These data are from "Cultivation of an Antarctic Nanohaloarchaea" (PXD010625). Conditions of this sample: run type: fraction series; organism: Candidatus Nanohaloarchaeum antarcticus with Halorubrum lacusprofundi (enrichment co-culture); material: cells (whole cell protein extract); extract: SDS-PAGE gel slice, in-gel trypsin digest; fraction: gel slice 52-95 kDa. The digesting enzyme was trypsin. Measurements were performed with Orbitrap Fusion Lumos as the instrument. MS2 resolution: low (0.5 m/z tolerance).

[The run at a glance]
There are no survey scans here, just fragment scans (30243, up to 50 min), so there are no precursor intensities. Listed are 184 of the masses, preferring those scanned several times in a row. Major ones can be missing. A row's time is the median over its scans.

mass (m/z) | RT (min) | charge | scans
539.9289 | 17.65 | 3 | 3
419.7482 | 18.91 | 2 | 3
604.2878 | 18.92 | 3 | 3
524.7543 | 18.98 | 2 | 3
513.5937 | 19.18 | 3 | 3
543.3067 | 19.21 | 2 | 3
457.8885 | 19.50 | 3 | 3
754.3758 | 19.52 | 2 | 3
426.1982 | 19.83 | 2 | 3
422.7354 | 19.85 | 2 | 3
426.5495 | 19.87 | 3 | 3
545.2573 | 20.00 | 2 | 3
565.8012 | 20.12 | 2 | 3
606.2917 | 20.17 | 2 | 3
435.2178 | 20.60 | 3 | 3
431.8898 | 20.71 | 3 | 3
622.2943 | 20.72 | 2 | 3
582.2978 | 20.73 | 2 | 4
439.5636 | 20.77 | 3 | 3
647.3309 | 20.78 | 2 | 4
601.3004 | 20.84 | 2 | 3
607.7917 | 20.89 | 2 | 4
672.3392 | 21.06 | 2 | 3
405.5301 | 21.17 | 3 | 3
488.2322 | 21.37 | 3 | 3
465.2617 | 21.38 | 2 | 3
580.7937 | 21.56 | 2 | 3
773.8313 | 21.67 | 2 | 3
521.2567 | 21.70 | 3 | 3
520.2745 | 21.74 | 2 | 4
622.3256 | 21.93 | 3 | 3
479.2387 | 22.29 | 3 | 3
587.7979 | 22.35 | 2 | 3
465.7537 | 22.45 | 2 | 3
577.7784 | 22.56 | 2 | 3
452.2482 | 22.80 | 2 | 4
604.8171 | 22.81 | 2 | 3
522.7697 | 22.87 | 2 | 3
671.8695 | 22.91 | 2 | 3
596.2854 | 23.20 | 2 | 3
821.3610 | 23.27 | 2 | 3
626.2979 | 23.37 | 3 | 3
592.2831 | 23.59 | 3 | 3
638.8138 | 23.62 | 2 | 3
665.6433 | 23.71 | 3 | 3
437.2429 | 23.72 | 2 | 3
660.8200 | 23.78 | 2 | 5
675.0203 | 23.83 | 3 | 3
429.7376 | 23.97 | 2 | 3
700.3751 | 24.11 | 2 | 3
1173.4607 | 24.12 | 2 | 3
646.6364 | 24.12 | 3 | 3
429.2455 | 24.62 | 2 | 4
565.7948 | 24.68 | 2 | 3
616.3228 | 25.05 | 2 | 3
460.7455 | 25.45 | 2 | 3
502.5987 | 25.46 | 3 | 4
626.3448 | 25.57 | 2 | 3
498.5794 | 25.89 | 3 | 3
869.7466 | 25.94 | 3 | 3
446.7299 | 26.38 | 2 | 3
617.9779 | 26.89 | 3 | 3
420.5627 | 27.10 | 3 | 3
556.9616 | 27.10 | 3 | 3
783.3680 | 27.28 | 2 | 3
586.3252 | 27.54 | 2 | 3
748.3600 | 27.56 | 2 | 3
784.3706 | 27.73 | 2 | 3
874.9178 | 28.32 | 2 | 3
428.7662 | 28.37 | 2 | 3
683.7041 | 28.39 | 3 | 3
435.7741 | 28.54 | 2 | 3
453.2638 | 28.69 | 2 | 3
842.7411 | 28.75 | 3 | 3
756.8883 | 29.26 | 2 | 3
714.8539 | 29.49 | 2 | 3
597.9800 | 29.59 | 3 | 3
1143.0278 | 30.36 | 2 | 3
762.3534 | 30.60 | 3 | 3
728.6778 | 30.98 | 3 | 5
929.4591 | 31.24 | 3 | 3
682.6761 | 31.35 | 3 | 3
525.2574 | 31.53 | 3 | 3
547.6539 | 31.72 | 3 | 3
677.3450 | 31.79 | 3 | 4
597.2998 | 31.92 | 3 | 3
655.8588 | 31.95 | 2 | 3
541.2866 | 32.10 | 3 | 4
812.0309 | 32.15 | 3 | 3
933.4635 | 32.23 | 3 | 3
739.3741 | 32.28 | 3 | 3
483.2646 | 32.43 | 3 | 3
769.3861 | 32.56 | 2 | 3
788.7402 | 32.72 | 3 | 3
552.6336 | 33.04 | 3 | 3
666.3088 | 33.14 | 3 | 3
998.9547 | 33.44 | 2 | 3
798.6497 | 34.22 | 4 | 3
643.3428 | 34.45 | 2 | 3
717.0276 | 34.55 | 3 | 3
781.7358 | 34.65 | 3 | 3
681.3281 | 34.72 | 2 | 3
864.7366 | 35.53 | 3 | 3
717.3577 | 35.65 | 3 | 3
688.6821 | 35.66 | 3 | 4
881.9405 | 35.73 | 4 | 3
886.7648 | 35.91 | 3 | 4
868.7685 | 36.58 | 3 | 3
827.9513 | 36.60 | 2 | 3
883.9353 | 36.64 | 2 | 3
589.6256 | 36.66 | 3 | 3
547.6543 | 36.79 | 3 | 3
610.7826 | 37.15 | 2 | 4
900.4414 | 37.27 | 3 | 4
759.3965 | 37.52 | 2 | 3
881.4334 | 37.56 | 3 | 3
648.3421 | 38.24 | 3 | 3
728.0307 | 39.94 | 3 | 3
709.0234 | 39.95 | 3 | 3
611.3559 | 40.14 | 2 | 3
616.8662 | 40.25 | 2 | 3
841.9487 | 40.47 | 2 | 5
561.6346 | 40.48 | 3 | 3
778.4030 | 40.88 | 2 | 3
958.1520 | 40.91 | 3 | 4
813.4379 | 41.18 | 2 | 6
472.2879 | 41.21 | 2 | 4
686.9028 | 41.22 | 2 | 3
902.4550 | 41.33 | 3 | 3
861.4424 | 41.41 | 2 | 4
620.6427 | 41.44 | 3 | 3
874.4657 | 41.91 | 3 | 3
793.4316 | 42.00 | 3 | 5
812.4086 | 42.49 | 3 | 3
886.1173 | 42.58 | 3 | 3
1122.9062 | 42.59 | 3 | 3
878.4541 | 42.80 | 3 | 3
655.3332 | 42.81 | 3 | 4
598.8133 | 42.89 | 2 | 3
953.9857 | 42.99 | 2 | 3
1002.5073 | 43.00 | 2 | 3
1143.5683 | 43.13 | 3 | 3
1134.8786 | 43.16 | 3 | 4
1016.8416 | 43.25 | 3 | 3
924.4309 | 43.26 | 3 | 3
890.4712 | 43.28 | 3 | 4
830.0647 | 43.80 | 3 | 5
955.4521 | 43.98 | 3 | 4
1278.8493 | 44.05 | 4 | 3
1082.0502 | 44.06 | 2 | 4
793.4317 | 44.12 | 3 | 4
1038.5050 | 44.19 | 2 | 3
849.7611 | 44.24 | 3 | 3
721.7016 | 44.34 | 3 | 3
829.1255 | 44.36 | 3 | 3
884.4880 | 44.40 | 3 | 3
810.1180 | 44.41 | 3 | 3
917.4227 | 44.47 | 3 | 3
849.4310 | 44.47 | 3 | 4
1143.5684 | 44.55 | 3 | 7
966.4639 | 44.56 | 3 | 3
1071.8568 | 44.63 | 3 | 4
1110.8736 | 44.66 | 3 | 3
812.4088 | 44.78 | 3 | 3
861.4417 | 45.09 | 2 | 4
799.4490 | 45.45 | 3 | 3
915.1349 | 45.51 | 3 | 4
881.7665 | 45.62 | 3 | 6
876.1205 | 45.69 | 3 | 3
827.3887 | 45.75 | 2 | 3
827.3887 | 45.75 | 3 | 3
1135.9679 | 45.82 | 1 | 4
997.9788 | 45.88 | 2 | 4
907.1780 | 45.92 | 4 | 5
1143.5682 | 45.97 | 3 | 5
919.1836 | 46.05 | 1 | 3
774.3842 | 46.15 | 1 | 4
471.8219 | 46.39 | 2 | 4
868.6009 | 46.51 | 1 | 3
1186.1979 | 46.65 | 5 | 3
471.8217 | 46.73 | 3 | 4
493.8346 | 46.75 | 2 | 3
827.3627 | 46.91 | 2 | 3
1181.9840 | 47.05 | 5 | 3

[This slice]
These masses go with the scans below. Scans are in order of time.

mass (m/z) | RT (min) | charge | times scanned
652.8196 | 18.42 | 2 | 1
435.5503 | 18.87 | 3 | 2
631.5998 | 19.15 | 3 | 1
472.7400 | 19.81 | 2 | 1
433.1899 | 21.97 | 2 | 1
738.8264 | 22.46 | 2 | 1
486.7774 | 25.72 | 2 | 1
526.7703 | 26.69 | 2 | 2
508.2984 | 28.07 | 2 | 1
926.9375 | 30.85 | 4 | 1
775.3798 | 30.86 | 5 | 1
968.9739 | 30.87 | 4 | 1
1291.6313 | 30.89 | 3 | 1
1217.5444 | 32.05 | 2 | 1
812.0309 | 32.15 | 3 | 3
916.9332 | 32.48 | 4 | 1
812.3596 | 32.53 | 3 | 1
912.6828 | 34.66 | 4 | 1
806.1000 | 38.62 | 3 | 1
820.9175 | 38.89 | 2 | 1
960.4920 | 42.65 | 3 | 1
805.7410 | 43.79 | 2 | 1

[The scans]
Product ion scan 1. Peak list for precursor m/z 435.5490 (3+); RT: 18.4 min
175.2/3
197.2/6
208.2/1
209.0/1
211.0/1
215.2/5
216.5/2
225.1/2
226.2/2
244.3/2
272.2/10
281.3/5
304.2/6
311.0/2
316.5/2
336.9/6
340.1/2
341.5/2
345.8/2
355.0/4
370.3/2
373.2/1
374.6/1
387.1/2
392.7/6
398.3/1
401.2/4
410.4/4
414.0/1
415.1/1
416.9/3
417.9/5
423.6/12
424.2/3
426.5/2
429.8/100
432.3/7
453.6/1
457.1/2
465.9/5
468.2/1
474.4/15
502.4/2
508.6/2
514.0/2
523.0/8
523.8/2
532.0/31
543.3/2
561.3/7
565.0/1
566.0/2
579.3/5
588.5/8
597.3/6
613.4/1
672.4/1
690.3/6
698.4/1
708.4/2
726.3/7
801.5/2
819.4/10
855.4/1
Call: ELDKEEEKER
Reliability: 0.99
Fragment matches: 175.2 y1 +R, 304.2 y2 +E, 432.3 y3 +K, 561.3 y4 +E, 690.3 y5 +E, 819.4 y6 +E, 410.4 y6²⁺, 474.4 y7²⁺ +K, 532.0 y8²⁺ +D, 588.5 y9²⁺ +L, 566.0 b9²⁺, 272.2 y4-H2O²⁺, 597.3 b5-H2O, 215.2 a2, 429.8 prec-H2O³⁺

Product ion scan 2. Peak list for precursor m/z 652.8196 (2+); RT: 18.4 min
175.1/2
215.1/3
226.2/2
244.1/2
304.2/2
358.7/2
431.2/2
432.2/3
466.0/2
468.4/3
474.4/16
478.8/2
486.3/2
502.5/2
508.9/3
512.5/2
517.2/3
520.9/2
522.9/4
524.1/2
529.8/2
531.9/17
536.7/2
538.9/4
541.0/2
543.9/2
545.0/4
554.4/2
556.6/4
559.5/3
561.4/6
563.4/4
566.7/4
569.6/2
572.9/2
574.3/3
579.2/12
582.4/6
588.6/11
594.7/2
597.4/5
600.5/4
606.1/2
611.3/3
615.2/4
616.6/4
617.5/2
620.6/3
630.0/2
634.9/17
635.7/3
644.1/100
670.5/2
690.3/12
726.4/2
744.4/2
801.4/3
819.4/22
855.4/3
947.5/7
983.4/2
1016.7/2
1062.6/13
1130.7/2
The same neutral mass as scan 1, in a different charge state and at about the same time. Recurring here: scan 1's y2, y3, y4, y5, y6, y7²⁺, y8²⁺ and y9²⁺.
Call: ELDKEEEKER
Reliability: 0.99
Fragment matches: 175.1 y1 +R, 304.2 y2 +E, 432.2 y3 +K, 561.4 y4 +E, 690.3 y5 +E, 819.4 y6 +E, 947.5 y7 +K, 474.4 y7²⁺, 1062.6 y8 +D, 531.9 y8²⁺, 588.6 y9²⁺ +L, 486.3 b4, 744.4 b6 +EE, 1130.7 b9 +EKE, 801.4 y6-H2O, 579.2 y9-H2O²⁺, 468.4 b4-H2O, 597.4 b5-H2O, 726.4 b6-H2O, 855.4 b7-H2O, 983.4 b8-H2O, 215.1 a2, 644.1 prec-H2O²⁺

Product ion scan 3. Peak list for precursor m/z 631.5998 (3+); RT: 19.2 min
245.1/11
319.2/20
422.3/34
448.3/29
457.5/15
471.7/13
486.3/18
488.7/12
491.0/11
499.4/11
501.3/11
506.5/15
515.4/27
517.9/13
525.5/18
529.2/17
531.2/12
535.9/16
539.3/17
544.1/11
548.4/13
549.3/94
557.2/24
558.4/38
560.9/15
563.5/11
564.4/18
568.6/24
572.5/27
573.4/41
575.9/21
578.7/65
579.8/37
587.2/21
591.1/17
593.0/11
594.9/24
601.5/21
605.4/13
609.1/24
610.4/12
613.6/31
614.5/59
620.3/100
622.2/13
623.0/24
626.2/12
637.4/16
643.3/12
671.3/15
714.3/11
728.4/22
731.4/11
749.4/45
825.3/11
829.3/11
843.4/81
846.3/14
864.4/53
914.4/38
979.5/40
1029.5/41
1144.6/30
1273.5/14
Call: AEREAGGGDADDEATEGSR
Reliability: 0.99
Fragment matches: 319.2 y3 +GSR, 448.3 y4 +E, 549.3 y5 +T, 620.3 y6 +A, 749.4 y7 +E, 864.4 y8 +D, 979.5 y9 +D, 486.3 b4, 557.2 b5 +A, 671.3 b7 +GG, 728.4 b8 +G, 843.4 b9 +D, 422.3 b9²⁺, 914.4 b10 +A, 1029.5 b11 +D, 515.4 b11²⁺, 1144.6 b12 +D, 1273.5 b13 +E, 637.4 b13²⁺, 245.1 y2-NH3, 731.4 y7-H2O, 539.3 b5-H2O, 506.5 b11-H2O²⁺, 714.3 b15-H2O²⁺, 643.3 a7

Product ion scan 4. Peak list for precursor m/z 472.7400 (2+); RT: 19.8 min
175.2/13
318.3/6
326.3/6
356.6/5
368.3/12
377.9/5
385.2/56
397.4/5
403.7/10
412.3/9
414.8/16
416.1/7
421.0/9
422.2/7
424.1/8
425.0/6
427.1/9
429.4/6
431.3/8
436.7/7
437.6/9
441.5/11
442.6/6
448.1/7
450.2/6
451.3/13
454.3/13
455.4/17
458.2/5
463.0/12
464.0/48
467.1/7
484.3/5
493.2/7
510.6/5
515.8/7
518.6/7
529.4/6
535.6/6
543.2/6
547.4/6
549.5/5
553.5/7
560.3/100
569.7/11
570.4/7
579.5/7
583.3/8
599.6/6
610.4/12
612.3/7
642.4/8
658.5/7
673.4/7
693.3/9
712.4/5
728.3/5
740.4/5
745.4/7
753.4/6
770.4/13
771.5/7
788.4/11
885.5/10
Call: RLDPQC[+57.0215]R
Reliability: 0.98
Fragment matches: 175.2 y1 +R, 560.3 y4 +PQC[+57.0215], 788.4 y6 +LD, 385.2 b3 +RLD, 610.4 b5 +PQ, 770.4 b6 +C[+57.0215], 368.3 b3-NH3, 753.4 b6-NH3, 454.3 a4, 464.0 prec-H2O²⁺

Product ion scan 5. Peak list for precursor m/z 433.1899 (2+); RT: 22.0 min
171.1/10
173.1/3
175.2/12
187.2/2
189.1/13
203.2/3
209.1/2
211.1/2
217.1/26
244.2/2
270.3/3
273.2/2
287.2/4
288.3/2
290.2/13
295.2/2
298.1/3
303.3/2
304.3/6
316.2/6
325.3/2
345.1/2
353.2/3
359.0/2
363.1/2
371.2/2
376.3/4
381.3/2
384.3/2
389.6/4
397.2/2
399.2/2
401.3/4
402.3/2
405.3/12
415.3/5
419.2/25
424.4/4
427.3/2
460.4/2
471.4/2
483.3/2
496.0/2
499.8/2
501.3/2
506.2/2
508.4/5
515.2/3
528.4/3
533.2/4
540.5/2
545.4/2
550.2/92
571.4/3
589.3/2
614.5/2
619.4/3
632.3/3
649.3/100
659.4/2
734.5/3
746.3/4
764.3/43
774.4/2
Call: TDVMEDR
Reliability: 0.99
Fragment matches: 175.2 y1 +R, 290.2 y2 +D, 419.2 y3 +E, 550.2 y4 +M, 649.3 y5 +V, 764.3 y6 +D, 217.1 b2 +TD, 316.2 b3 +V, 273.2 y2-NH3, 401.3 y3-H2O, 533.2 y4-NH3, 632.3 y5-NH3, 746.3 y6-H2O, 298.1 b3-H2O, 189.1 a2

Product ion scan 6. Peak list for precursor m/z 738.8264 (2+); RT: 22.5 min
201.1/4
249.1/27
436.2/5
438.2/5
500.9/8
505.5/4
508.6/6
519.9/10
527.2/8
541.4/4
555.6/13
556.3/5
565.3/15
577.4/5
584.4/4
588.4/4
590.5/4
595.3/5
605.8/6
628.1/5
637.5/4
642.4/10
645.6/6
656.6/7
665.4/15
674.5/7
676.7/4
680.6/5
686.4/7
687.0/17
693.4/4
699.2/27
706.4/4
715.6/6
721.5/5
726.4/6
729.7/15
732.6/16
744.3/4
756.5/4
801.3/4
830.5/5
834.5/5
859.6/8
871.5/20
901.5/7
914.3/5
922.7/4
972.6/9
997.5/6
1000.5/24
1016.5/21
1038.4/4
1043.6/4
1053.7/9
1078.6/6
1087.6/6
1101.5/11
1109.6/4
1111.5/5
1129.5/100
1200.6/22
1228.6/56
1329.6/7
Call: no confident match

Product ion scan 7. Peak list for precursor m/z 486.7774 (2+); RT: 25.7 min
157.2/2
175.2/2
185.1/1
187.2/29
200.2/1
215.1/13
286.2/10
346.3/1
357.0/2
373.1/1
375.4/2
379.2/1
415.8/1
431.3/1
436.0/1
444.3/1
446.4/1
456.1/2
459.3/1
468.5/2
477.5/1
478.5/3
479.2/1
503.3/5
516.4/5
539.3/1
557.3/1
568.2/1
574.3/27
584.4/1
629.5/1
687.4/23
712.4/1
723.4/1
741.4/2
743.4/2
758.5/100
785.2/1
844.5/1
Call: TIAIAQAER
Reliability: 0.99
Fragment matches: 503.3 y4, 574.3 y5 +A, 687.4 y6 +I, 758.5 y7 +A, 215.1 b2 +TI, 286.2 b3 +A, 157.2 y1-H2O, 741.4 y7-NH3, 187.2 a2

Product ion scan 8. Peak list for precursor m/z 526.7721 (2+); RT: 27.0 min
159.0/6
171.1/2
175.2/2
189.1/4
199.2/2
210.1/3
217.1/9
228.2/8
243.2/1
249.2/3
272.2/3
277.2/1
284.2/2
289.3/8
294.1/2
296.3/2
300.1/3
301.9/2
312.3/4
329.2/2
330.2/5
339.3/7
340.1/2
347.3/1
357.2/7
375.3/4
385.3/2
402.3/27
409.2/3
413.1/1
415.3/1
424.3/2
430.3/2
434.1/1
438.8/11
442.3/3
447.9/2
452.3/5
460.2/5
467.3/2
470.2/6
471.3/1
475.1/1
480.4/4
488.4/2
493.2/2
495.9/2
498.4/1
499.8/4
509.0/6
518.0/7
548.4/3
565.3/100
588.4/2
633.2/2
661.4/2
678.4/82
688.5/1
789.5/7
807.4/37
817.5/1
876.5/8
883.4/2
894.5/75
Call: GTSELYLNR
Reliability: 0.99
Fragment matches: 175.2 y1 +R, 289.3 y2 +N, 402.3 y3 +L, 565.3 y4 +Y, 678.4 y5 +L, 807.4 y6 +E, 894.5 y7 +S, 447.9 y7²⁺, 159.0 b2 +GT, 375.3 b4 +SE, 272.2 y2-NH3, 548.4 y4-NH3, 789.5 y6-H2O, 876.5 y7-H2O, 438.8 y7-H2O²⁺, 228.2 b3-H2O, 357.2 b4-H2O, 470.2 b5-H2O, 633.2 b6-H2O, 471.3 b5-H2O isotope

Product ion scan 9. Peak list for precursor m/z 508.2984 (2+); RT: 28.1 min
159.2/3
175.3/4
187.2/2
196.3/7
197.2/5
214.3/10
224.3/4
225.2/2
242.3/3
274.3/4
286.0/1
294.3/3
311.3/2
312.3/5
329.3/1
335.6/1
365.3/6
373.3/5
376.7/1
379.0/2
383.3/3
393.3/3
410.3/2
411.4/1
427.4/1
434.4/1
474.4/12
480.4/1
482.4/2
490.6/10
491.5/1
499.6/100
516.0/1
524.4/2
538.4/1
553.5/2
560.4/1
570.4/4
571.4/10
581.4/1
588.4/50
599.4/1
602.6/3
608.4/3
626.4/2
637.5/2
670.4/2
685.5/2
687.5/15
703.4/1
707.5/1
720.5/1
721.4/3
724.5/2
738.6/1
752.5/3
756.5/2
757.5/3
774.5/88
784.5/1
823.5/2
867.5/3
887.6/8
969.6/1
Call: QLSVNTVVR
Reliability: 0.99
Fragment matches: 175.3 y1 +R, 274.3 y2 +V, 373.3 y3 +V, 474.4 y4 +T, 588.4 y5 +N, 687.5 y6 +V, 774.5 y7 +S, 887.6 y8 +L, 242.3 b2 +QL, 570.4 y5-H2O, 571.4 y5-NH3, 757.5 y7-NH3, 224.3 b2-H2O, 311.3 b3-H2O, 312.3 b3-NH3, 524.4 b5-H2O, 823.5 b8-H2O, 214.3 a2, 499.6 prec-H2O²⁺

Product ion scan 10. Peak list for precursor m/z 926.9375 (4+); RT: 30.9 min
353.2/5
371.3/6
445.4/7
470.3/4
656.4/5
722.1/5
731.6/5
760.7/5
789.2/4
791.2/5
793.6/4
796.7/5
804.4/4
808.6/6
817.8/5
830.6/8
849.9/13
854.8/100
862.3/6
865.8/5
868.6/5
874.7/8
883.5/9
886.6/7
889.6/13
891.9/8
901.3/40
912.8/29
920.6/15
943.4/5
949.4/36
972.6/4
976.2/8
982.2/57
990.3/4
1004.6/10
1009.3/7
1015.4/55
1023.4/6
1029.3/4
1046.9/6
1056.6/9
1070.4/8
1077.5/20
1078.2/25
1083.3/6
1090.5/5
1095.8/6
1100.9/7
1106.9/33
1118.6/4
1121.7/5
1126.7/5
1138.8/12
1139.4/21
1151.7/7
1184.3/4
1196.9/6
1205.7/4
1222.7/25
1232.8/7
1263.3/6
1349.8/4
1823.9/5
Call: ADPSWVVSHRVNLDEAPEM[+57.0215]YEAFDAREEGVTK
Reliability: 0.10
Other possibilities: ADPSWVVSHRVNLD[+57.0215]EAPEMYEAFDAREEGVTK (0.05); ADPSWVVSHRVNLDE[+57.0215]APEMYEAFDAREEGVTK (0.05); ADPSWVVSHRVNLDEAPE[+57.0215]MYEAFDAREEGVTK (0.05)
The site of the modification is ambiguous.
Fragment matches, taking the likeliest candidate: 889.6 y8, 445.4 y8²⁺, 1004.6 y9 +D, 1151.7 y10 +F, 1222.7 y11 +A, 371.3 b4, 656.4 b6 +WV, 731.6 b13²⁺, 789.2 b14²⁺ +D, 901.3 b23³⁺, 1015.4 b26³⁺ +DAR, 1205.7 y11-NH3, 949.4 y24-H2O³⁺, 353.2 b4-H2O, 1118.6 b10-NH3

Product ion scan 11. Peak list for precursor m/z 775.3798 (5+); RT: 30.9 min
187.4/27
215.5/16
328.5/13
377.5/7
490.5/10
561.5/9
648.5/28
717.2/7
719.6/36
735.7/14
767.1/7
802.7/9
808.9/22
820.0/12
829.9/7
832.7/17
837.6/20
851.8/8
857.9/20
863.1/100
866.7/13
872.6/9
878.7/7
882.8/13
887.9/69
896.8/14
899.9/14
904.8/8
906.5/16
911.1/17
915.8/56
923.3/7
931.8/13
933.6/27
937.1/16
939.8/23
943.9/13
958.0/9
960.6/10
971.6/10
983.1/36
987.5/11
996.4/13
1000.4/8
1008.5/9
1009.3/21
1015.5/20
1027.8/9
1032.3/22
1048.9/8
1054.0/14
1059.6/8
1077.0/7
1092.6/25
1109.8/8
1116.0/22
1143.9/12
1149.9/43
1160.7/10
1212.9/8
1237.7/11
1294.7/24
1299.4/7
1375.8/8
Call: DVLVTADDVKTYEHPRVDTDATHGSGC[+57.0215]TLASAITTR
Reliability: 0.99
Fragment matches: 377.5 y3 +TTR, 490.5 y4 +I, 561.5 y5 +A, 648.5 y6 +S, 719.6 y7 +A, 832.7 y8 +L, 933.6 y9 +T, 1237.7 y12 +SGC[+57.0215], 1294.7 y13 +G, 767.1 y15²⁺ +TH, 802.7 y16²⁺ +A, 906.5 y25³⁺, 1054.0 y29³⁺, 1092.6 y30³⁺ +D, 1116.0 y31³⁺ +A, 1149.9 y32³⁺ +T, 1027.8 b18²⁺, 1212.9 y23²⁺ or b22-H2O²⁺

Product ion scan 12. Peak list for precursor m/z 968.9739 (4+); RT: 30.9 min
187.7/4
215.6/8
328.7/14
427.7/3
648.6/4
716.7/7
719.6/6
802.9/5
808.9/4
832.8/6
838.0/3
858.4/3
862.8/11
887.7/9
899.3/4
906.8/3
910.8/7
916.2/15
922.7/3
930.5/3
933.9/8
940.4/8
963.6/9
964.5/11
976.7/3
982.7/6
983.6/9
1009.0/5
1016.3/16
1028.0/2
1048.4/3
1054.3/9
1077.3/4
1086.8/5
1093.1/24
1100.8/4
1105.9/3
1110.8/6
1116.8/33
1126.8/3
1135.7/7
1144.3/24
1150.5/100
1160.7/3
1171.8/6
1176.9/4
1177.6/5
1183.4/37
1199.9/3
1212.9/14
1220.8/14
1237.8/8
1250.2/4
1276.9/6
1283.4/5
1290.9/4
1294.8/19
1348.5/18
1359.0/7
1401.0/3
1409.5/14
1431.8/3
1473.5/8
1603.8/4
Same neutral mass as scan 11, at another charge and at about the same time. The peaks in common include scan 11's b18²⁺, y6, y7, y8, y12, y13 and y29³⁺.
Call: DVLVTADDVKTYEHPRVDTDATHGSGC[+57.0215]TLASAITTR
Reliability: 0.99
Fragment matches: 648.6 y6, 719.6 y7 +A, 832.8 y8 +L, 1150.5 y11 +GC[+57.0215]T, 1237.8 y12 +S, 1294.8 y13 +G, 1603.8 y16 +ATH, 1144.3 y22²⁺, 1359.0 y25²⁺ +YEH, 1409.5 y26²⁺ +T, 1473.5 y27²⁺ +K, 982.7 y27³⁺, 1054.3 y29³⁺ +DV, 1028.0 b18²⁺, 1126.8 b20-H2O²⁺, 1212.9 y23²⁺ or b22-H2O²⁺, 1220.8 y12-NH3 or y34³⁺, 964.5 prec-H2O⁴⁺

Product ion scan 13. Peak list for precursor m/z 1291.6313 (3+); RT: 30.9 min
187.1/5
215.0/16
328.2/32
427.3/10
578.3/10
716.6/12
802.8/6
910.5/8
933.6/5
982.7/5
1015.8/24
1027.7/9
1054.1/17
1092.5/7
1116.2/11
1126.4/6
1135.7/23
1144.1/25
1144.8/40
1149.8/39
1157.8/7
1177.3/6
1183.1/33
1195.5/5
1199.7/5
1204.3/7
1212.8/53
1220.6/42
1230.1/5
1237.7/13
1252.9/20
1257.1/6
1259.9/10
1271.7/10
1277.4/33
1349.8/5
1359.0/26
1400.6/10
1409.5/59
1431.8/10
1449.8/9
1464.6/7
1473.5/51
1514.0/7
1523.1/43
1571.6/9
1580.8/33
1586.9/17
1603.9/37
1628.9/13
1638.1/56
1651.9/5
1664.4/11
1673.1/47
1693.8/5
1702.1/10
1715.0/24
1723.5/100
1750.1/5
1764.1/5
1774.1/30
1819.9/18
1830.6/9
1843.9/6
The same neutral mass as scan 12, at another charge and at about the same time. The peaks in common include scan 12's y12, y16, y22²⁺, y25²⁺, y26²⁺, y27²⁺, y27³⁺ and y29³⁺.
Call: DVLVTADDVKTYEHPRVDTDATHGSGC[+57.0215]TLASAITTR
Reliability: 0.90
Fragment matches: 933.6 y9, 1237.7 y12 +SGC[+57.0215], 1431.8 y14 +HG, 1603.9 y16 +AT, 1819.9 y18 +TD, 1144.1 y22²⁺, 1212.8 y23²⁺ +H, 1277.4 y24²⁺ +E, 1359.0 y25²⁺ +Y, 1409.5 y26²⁺ +T, 1473.5 y27²⁺ +K, 982.7 y27³⁺, 1523.1 y28²⁺ +V, 1015.8 y28³⁺, 1054.1 y29³⁺ +D, 1638.1 y30²⁺ +D, 1092.5 y30³⁺, 1673.1 y31²⁺ +A, 1116.2 y31³⁺, 1149.8 y32³⁺ +T, 1220.6 y34³⁺ +LV, 215.0 b2 +DV, 328.2 b3 +L, 427.3 b4 +V, 1157.8 b11, 1449.8 b13 +YE, 1586.9 b14 +H, 1027.7 b18²⁺, 1349.8 y25-H2O²⁺, 1514.0 y28-H2O²⁺, 1571.6 y29-H2O²⁺, 1628.9 y30-H2O²⁺, 1664.4 y31-H2O²⁺, 1715.0 y32-H2O²⁺, 187.1 a2, 716.6 y14²⁺ or b13-H2O²⁺, 910.5 y18²⁺ or b9-H2O, 1400.6 y26-H2O²⁺ or y26-NH3²⁺

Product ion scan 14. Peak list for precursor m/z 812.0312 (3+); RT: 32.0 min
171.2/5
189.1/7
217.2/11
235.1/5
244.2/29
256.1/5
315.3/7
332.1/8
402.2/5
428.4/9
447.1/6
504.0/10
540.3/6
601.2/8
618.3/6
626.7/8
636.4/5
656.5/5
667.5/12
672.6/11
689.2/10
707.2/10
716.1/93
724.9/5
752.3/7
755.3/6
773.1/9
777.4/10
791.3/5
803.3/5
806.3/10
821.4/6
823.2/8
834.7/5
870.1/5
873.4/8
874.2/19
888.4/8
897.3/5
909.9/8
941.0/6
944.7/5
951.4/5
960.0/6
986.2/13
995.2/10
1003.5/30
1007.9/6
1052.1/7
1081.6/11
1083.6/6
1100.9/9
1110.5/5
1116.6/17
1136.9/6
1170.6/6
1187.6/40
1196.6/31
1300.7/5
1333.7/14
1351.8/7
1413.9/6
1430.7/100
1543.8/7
Call: TDDDGNATTIPHDNGGYFDLAPK
Reliability: 0.99
Fragment matches: 244.2 y2 +PK, 315.3 y3 +A, 428.4 y4 +L, 1081.6 y10, 1196.6 y11 +D, 1333.7 y12 +H, 667.5 y12²⁺, 1430.7 y13 +P, 716.1 y13²⁺, 1543.8 y14 +I, 823.2 y15²⁺ +T, 217.2 b2 +TD, 332.1 b3 +D, 447.1 b4 +D, 618.3 b6 +GN, 689.2 b7 +A, 791.3 b16²⁺, 601.2 b6-NH3, 1083.6 b11-H2O, 189.1 a2, 1100.9 y21-H2O²⁺ or y21-NH3²⁺, 806.3 prec-H2O³⁺

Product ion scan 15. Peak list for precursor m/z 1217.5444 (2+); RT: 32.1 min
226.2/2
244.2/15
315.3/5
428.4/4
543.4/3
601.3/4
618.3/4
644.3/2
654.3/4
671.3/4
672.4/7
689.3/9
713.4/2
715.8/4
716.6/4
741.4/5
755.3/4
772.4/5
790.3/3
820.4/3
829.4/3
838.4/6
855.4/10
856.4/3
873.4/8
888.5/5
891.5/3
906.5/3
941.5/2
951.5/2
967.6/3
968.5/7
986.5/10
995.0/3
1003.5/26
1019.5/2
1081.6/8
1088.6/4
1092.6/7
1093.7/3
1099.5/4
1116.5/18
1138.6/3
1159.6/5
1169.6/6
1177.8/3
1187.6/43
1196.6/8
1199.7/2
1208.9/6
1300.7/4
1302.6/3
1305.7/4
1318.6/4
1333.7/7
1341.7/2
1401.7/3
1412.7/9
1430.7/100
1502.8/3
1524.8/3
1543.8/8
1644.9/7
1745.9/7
The same neutral mass as scan 14, at another charge and at about the same time. The peaks in common include scan 14's y2, y3, y4, y10, y11, y12, y13 and y14.
Call: TDDDGNATTIPHDNGGYFDLAPK
Reliability: 0.99
Fragment matches: 244.2 y2 +PK, 315.3 y3 +A, 428.4 y4 +L, 543.4 y5 +D, 967.6 y9, 1081.6 y10 +N, 1196.6 y11 +D, 1333.7 y12 +H, 1430.7 y13 +P, 1543.8 y14 +I, 1644.9 y15 +T, 1745.9 y16 +T, 618.3 b6, 689.3 b7 +A, 790.3 b8 +T, 891.5 b9 +T, 1524.8 b15, 226.2 y2-H2O, 1412.7 y13-H2O, 601.3 b6-NH3, 671.3 b7-H2O, 873.4 b9-H2O, 986.5 b10-H2O

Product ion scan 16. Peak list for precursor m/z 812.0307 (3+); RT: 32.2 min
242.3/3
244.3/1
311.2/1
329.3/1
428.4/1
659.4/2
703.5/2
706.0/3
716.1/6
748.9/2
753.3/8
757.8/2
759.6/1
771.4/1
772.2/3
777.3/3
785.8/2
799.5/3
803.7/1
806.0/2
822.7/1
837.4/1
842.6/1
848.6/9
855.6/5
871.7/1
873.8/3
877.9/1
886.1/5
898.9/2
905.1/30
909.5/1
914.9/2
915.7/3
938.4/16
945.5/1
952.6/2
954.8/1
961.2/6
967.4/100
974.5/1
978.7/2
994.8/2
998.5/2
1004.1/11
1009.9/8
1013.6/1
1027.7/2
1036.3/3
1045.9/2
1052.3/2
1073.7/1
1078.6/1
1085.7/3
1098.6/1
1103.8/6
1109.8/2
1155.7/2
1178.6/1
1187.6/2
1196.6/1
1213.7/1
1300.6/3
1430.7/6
Call: TDDDGNATTIPHDNGGYFDLAPK
Reliability: 0.99
Fragment matches: 967.4 y9, 1430.7 y13, 716.1 y13²⁺, 873.8 y16²⁺ +TTI, 1109.8 y21²⁺, 1004.1 b19²⁺

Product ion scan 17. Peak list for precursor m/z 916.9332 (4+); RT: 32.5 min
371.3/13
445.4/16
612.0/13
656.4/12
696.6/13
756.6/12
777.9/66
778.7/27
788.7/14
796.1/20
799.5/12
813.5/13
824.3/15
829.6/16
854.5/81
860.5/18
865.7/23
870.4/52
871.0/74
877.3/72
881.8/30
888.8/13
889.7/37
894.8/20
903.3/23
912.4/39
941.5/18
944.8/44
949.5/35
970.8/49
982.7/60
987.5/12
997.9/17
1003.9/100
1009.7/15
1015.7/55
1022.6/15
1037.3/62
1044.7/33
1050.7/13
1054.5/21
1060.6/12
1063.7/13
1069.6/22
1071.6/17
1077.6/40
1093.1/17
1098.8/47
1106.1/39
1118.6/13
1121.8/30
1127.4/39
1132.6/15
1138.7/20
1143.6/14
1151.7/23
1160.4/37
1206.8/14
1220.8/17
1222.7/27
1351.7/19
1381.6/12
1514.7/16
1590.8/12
Call: ADPSWVVSHRVNLDEAPEM[+15.9949]YEAFDAREEGVTK via the M+1 peak
Reliability: 0.85
Fragment matches: 889.7 y8, 445.4 y8²⁺, 1151.7 y10 +FD, 1222.7 y11 +A, 612.0 y11²⁺, 1351.7 y12 +E, 1514.7 y13 +Y, 944.8 y16²⁺ +PEM[+15.9949], 1044.7 y18²⁺ +EA, 970.8 y25³⁺, 1003.9 y26³⁺ +V, 1098.8 y28³⁺ +WV, 371.3 b4, 656.4 b6 +WV, 949.5 b25³⁺, 987.5 y9-NH3, 824.3 b8-H2O, 1118.6 b10-NH3, 1206.8 y21-H2O²⁺ or a11, 912.4 prec-H2O⁴⁺

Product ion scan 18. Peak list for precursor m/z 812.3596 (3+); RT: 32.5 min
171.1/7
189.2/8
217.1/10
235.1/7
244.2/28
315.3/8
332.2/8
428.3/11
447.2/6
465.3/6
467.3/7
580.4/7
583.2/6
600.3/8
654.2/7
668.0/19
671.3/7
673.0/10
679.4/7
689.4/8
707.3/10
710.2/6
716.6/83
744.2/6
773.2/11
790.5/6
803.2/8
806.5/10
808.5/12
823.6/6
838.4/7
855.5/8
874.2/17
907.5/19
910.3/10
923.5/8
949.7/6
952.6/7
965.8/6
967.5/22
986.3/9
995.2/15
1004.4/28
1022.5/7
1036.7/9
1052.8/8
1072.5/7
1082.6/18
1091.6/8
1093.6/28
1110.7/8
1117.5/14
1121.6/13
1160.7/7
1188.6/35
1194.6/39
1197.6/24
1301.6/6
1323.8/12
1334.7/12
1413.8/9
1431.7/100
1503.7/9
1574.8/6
Compared with scan 15, the neutral mass is about 0.98 Da heavier. The peaks in common include that scan's b7, b8, y2, y3, y4 and y9.
Call: TDDDGNATTIPHDN[+0.9840]GGYFDLAPK
Reliability: 0.99
Fragment matches: 244.2 y2 +PK, 315.3 y3 +A, 428.3 y4 +L, 967.5 y9, 1082.6 y10 +N[+0.9840], 1197.6 y11 +D, 1334.7 y12 +H, 668.0 y12²⁺, 1431.7 y13 +P, 716.6 y13²⁺, 823.6 y15²⁺ +TI, 874.2 y16²⁺ +T, 583.2 y16³⁺, 995.2 y19²⁺ +GNA, 1052.8 y20²⁺ +D, 217.1 b2 +TD, 332.2 b3 +D, 447.2 b4 +D, 689.4 b7 +GNA, 790.5 b8 +T, 600.3 b6-H2O, 671.3 b7-H2O, 189.2 a2, 1004.4 b10 or b19²⁺, 806.5 prec-H2O³⁺

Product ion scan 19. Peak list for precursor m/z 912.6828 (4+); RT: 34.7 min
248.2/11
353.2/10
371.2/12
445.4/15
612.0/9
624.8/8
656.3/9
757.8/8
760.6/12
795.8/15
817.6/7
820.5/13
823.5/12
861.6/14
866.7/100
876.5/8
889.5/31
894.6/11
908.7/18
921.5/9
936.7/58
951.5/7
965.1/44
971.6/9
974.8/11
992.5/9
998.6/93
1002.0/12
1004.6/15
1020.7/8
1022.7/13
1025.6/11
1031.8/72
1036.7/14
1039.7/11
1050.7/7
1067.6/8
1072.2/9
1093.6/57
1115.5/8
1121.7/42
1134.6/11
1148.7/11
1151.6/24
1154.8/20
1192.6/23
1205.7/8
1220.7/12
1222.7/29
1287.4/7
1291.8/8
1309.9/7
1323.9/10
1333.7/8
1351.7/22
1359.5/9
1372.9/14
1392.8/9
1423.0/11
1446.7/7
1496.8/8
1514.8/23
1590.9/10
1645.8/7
Call: ADPSWVVSHRVNLDEAPEMYEAFDAREEGVTK
Reliability: 0.99
Fragment matches: 248.2 y2 +TK, 889.5 y8, 445.4 y8²⁺, 1004.6 y9 +D, 1151.6 y10 +F, 1222.7 y11 +A, 612.0 y11²⁺, 1351.7 y12 +E, 1514.8 y13 +Y, 757.8 y13²⁺, 1645.8 y14 +M, 823.5 y14²⁺, 936.7 y16²⁺ +PE, 624.8 y16³⁺, 1036.7 y18²⁺ +EA, 965.1 y25³⁺, 998.6 y26³⁺ +V, 1093.6 y28³⁺ +WV, 1154.8 y30³⁺ +PS, 371.2 b4, 656.3 b6 +WV, 1002.0 b18²⁺, 1067.6 b19²⁺ +M, 1205.7 y11-NH3, 1333.7 y12-H2O, 353.2 b4-H2O, 951.5 a9, 1134.6 y10-NH3 or b30³⁺

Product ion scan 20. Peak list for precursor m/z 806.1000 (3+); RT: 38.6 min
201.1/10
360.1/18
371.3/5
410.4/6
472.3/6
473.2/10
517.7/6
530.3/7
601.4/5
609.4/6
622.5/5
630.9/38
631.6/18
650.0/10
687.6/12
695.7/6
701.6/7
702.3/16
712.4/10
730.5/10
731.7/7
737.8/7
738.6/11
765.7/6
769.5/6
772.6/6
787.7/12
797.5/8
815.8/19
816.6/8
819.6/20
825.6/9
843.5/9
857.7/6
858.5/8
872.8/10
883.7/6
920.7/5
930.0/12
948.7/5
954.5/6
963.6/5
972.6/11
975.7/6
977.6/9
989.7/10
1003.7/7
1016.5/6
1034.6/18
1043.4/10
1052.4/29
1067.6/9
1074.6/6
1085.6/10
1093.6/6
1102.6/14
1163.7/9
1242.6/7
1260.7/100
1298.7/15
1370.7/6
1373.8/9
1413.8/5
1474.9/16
Call: EALPFDLGVTLPEGGTPLHTVPR
Reliability: 0.99
Fragment matches: 371.3 y3 +VPR, 472.3 y4 +T, 609.4 y5 +H, 819.6 y7 +PL, 410.4 y7²⁺, 977.6 y9 +GT, 1034.6 y10 +G, 1163.7 y11 +E, 1260.7 y12 +P, 630.9 y12²⁺, 1373.8 y13 +L, 687.6 y13²⁺, 1474.9 y14 +T, 737.8 y14²⁺, 787.7 y15²⁺ +V, 815.8 y16²⁺ +G, 872.8 y17²⁺ +L, 930.0 y18²⁺ +D, 1003.7 y19²⁺ +F, 1052.4 y20²⁺ +P, 201.1 b2 +EA, 843.5 b8, 1016.5 y10-H2O, 530.3 a5

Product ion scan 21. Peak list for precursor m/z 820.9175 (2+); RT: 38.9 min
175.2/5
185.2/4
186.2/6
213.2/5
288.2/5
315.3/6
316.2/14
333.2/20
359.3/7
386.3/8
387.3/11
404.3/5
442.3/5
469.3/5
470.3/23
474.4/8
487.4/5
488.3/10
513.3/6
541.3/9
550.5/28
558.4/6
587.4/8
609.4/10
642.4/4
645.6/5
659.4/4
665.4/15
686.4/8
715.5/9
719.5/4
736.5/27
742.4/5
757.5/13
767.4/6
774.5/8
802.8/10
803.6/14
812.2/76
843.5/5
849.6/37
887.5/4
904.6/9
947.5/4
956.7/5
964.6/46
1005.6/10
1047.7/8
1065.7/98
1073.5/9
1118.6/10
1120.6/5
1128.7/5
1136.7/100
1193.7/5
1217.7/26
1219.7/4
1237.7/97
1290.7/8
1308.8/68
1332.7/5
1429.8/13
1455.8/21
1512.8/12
Call: QGFATATDLADYLVR
Reliability: 0.98
Fragment matches: 175.2 y1 +R, 387.3 y3 +LV, 550.5 y4 +Y, 665.4 y5 +D, 736.5 y6 +A, 849.6 y7 +L, 964.6 y8 +D, 1065.7 y9 +T, 1136.7 y10 +A, 1237.7 y11 +T, 1308.8 y12 +A, 1455.8 y13 +F, 1512.8 y14 +G, 186.2 b2 +QG, 333.2 b3 +F, 404.3 b4 +A, 947.5 y8-NH3, 1047.7 y9-H2O, 1118.6 y10-H2O, 1219.7 y11-H2O, 1290.7 y12-H2O, 315.3 b3-H2O, 316.2 b3-NH3, 386.3 b4-H2O, 487.4 b5-H2O, 488.3 b5-NH3, 558.4 b6-H2O, 659.4 b7-H2O, 774.5 b8-H2O, 887.5 b9-H2O, 1073.5 b11-H2O, 812.2 prec-H2O²⁺

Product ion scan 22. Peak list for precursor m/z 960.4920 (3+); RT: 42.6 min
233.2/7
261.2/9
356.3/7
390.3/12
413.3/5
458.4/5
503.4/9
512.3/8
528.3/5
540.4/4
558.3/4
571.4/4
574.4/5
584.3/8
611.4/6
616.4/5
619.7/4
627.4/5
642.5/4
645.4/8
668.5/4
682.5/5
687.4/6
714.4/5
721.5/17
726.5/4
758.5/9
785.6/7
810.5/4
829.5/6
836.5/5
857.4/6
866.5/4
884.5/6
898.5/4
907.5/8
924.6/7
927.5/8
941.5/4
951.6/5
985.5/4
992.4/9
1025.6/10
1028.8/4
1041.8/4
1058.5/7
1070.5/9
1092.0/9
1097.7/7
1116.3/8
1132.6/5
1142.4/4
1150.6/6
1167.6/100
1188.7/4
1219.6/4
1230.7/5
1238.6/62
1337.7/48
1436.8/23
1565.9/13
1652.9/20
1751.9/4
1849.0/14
Call: FLELLAAASDPVSEVVAPYADYHFVR
Reliability: 0.99
Fragment matches: 558.3 y4, 721.5 y5 +Y, 836.5 y6 +D, 907.5 y7 +A, 1070.5 y8 +Y, 1167.6 y9 +P, 584.3 y9²⁺, 1238.6 y10 +A, 1337.7 y11 +V, 1436.8 y12 +V, 1565.9 y13 +E, 1652.9 y14 +S, 1751.9 y15 +V, 1849.0 y16 +P, 1132.6 y21²⁺, 261.2 b2 +FL, 390.3 b3 +E, 503.4 b4 +L, 616.4 b5 +L, 687.4 b6 +A, 758.5 b7 +A, 829.5 b8 +A, 540.4 y4-H2O, 1150.6 y9-NH3, 898.5 b9-H2O, 233.2 a2

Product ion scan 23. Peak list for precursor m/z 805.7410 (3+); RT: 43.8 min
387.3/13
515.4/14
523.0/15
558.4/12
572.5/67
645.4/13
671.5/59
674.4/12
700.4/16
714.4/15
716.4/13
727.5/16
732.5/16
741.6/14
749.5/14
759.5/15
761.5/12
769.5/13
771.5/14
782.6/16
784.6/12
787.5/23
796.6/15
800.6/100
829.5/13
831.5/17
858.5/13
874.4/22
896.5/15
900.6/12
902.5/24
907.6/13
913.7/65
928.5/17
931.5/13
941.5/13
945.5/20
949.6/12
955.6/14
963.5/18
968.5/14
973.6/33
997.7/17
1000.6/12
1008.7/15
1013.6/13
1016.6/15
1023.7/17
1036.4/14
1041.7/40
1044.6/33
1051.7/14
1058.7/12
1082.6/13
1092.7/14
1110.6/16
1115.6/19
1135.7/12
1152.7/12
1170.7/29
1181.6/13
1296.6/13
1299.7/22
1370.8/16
Call: VALWDDMAAAAEEQLEVGQVLR via the M+1 peak
Reliability: 0.99
Fragment matches: 387.3 y3 +VLR, 515.4 y4 +Q, 572.5 y5 +G, 671.5 y6 +V, 800.6 y7 +E, 913.7 y8 +L, 1041.7 y9 +Q, 1170.7 y10 +E, 1299.7 y11 +E, 1370.8 y12 +A, 700.4 b6, 831.5 b7 +M, 902.5 b8 +A, 973.6 b9 +A, 1044.6 b10 +A, 1115.6 b11 +A, 558.4 b11²⁺, 782.6 y7-H2O, 1023.7 y9-H2O, 1152.7 y10-H2O, 955.6 b9-H2O, 941.5 b18-H2O²⁺, 874.4 a8, 945.5 a9

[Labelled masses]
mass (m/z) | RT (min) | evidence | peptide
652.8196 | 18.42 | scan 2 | ELDKEEEKER
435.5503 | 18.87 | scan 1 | ELDKEEEKER
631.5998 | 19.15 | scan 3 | AEREAGGGDADDEATEGSR
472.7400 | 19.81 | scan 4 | RLDPQC[+57.0215]R
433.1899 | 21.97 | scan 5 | TDVMEDR
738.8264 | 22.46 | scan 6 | unlabelled
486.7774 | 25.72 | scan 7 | TIAIAQAER
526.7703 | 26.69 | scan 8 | GTSELYLNR
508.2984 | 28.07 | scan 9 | QLSVNTVVR
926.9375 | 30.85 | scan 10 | ADPSWVVSHRVNLDEAPEM[+57.0215]YEAFDAREEGVTK (only a guess)
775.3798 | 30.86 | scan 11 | DVLVTADDVKTYEHPRVDTDATHGSGC[+57.0215]TLASAITTR
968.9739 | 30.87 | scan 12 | DVLVTADDVKTYEHPRVDTDATHGSGC[+57.0215]TLASAITTR
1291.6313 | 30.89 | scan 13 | DVLVTADDVKTYEHPRVDTDATHGSGC[+57.0215]TLASAITTR
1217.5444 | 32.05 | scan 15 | TDDDGNATTIPHDNGGYFDLAPK
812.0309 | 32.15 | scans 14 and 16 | TDDDGNATTIPHDNGGYFDLAPK
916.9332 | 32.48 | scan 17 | ADPSWVVSHRVNLDEAPEM[+15.9949]YEAFDAREEGVTK via the M+1 peak
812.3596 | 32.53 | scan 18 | TDDDGNATTIPHDN[+0.9840]GGYFDLAPK
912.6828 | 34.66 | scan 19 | ADPSWVVSHRVNLDEAPEMYEAFDAREEGVTK
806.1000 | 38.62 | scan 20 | EALPFDLGVTLPEGGTPLHTVPR
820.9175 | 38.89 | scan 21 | QGFATATDLADYLVR
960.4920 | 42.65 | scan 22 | FLELLAAASDPVSEVVAPYADYHFVR
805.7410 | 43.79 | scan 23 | VALWDDMAAAAEEQLEVGQVLR via the M+1 peak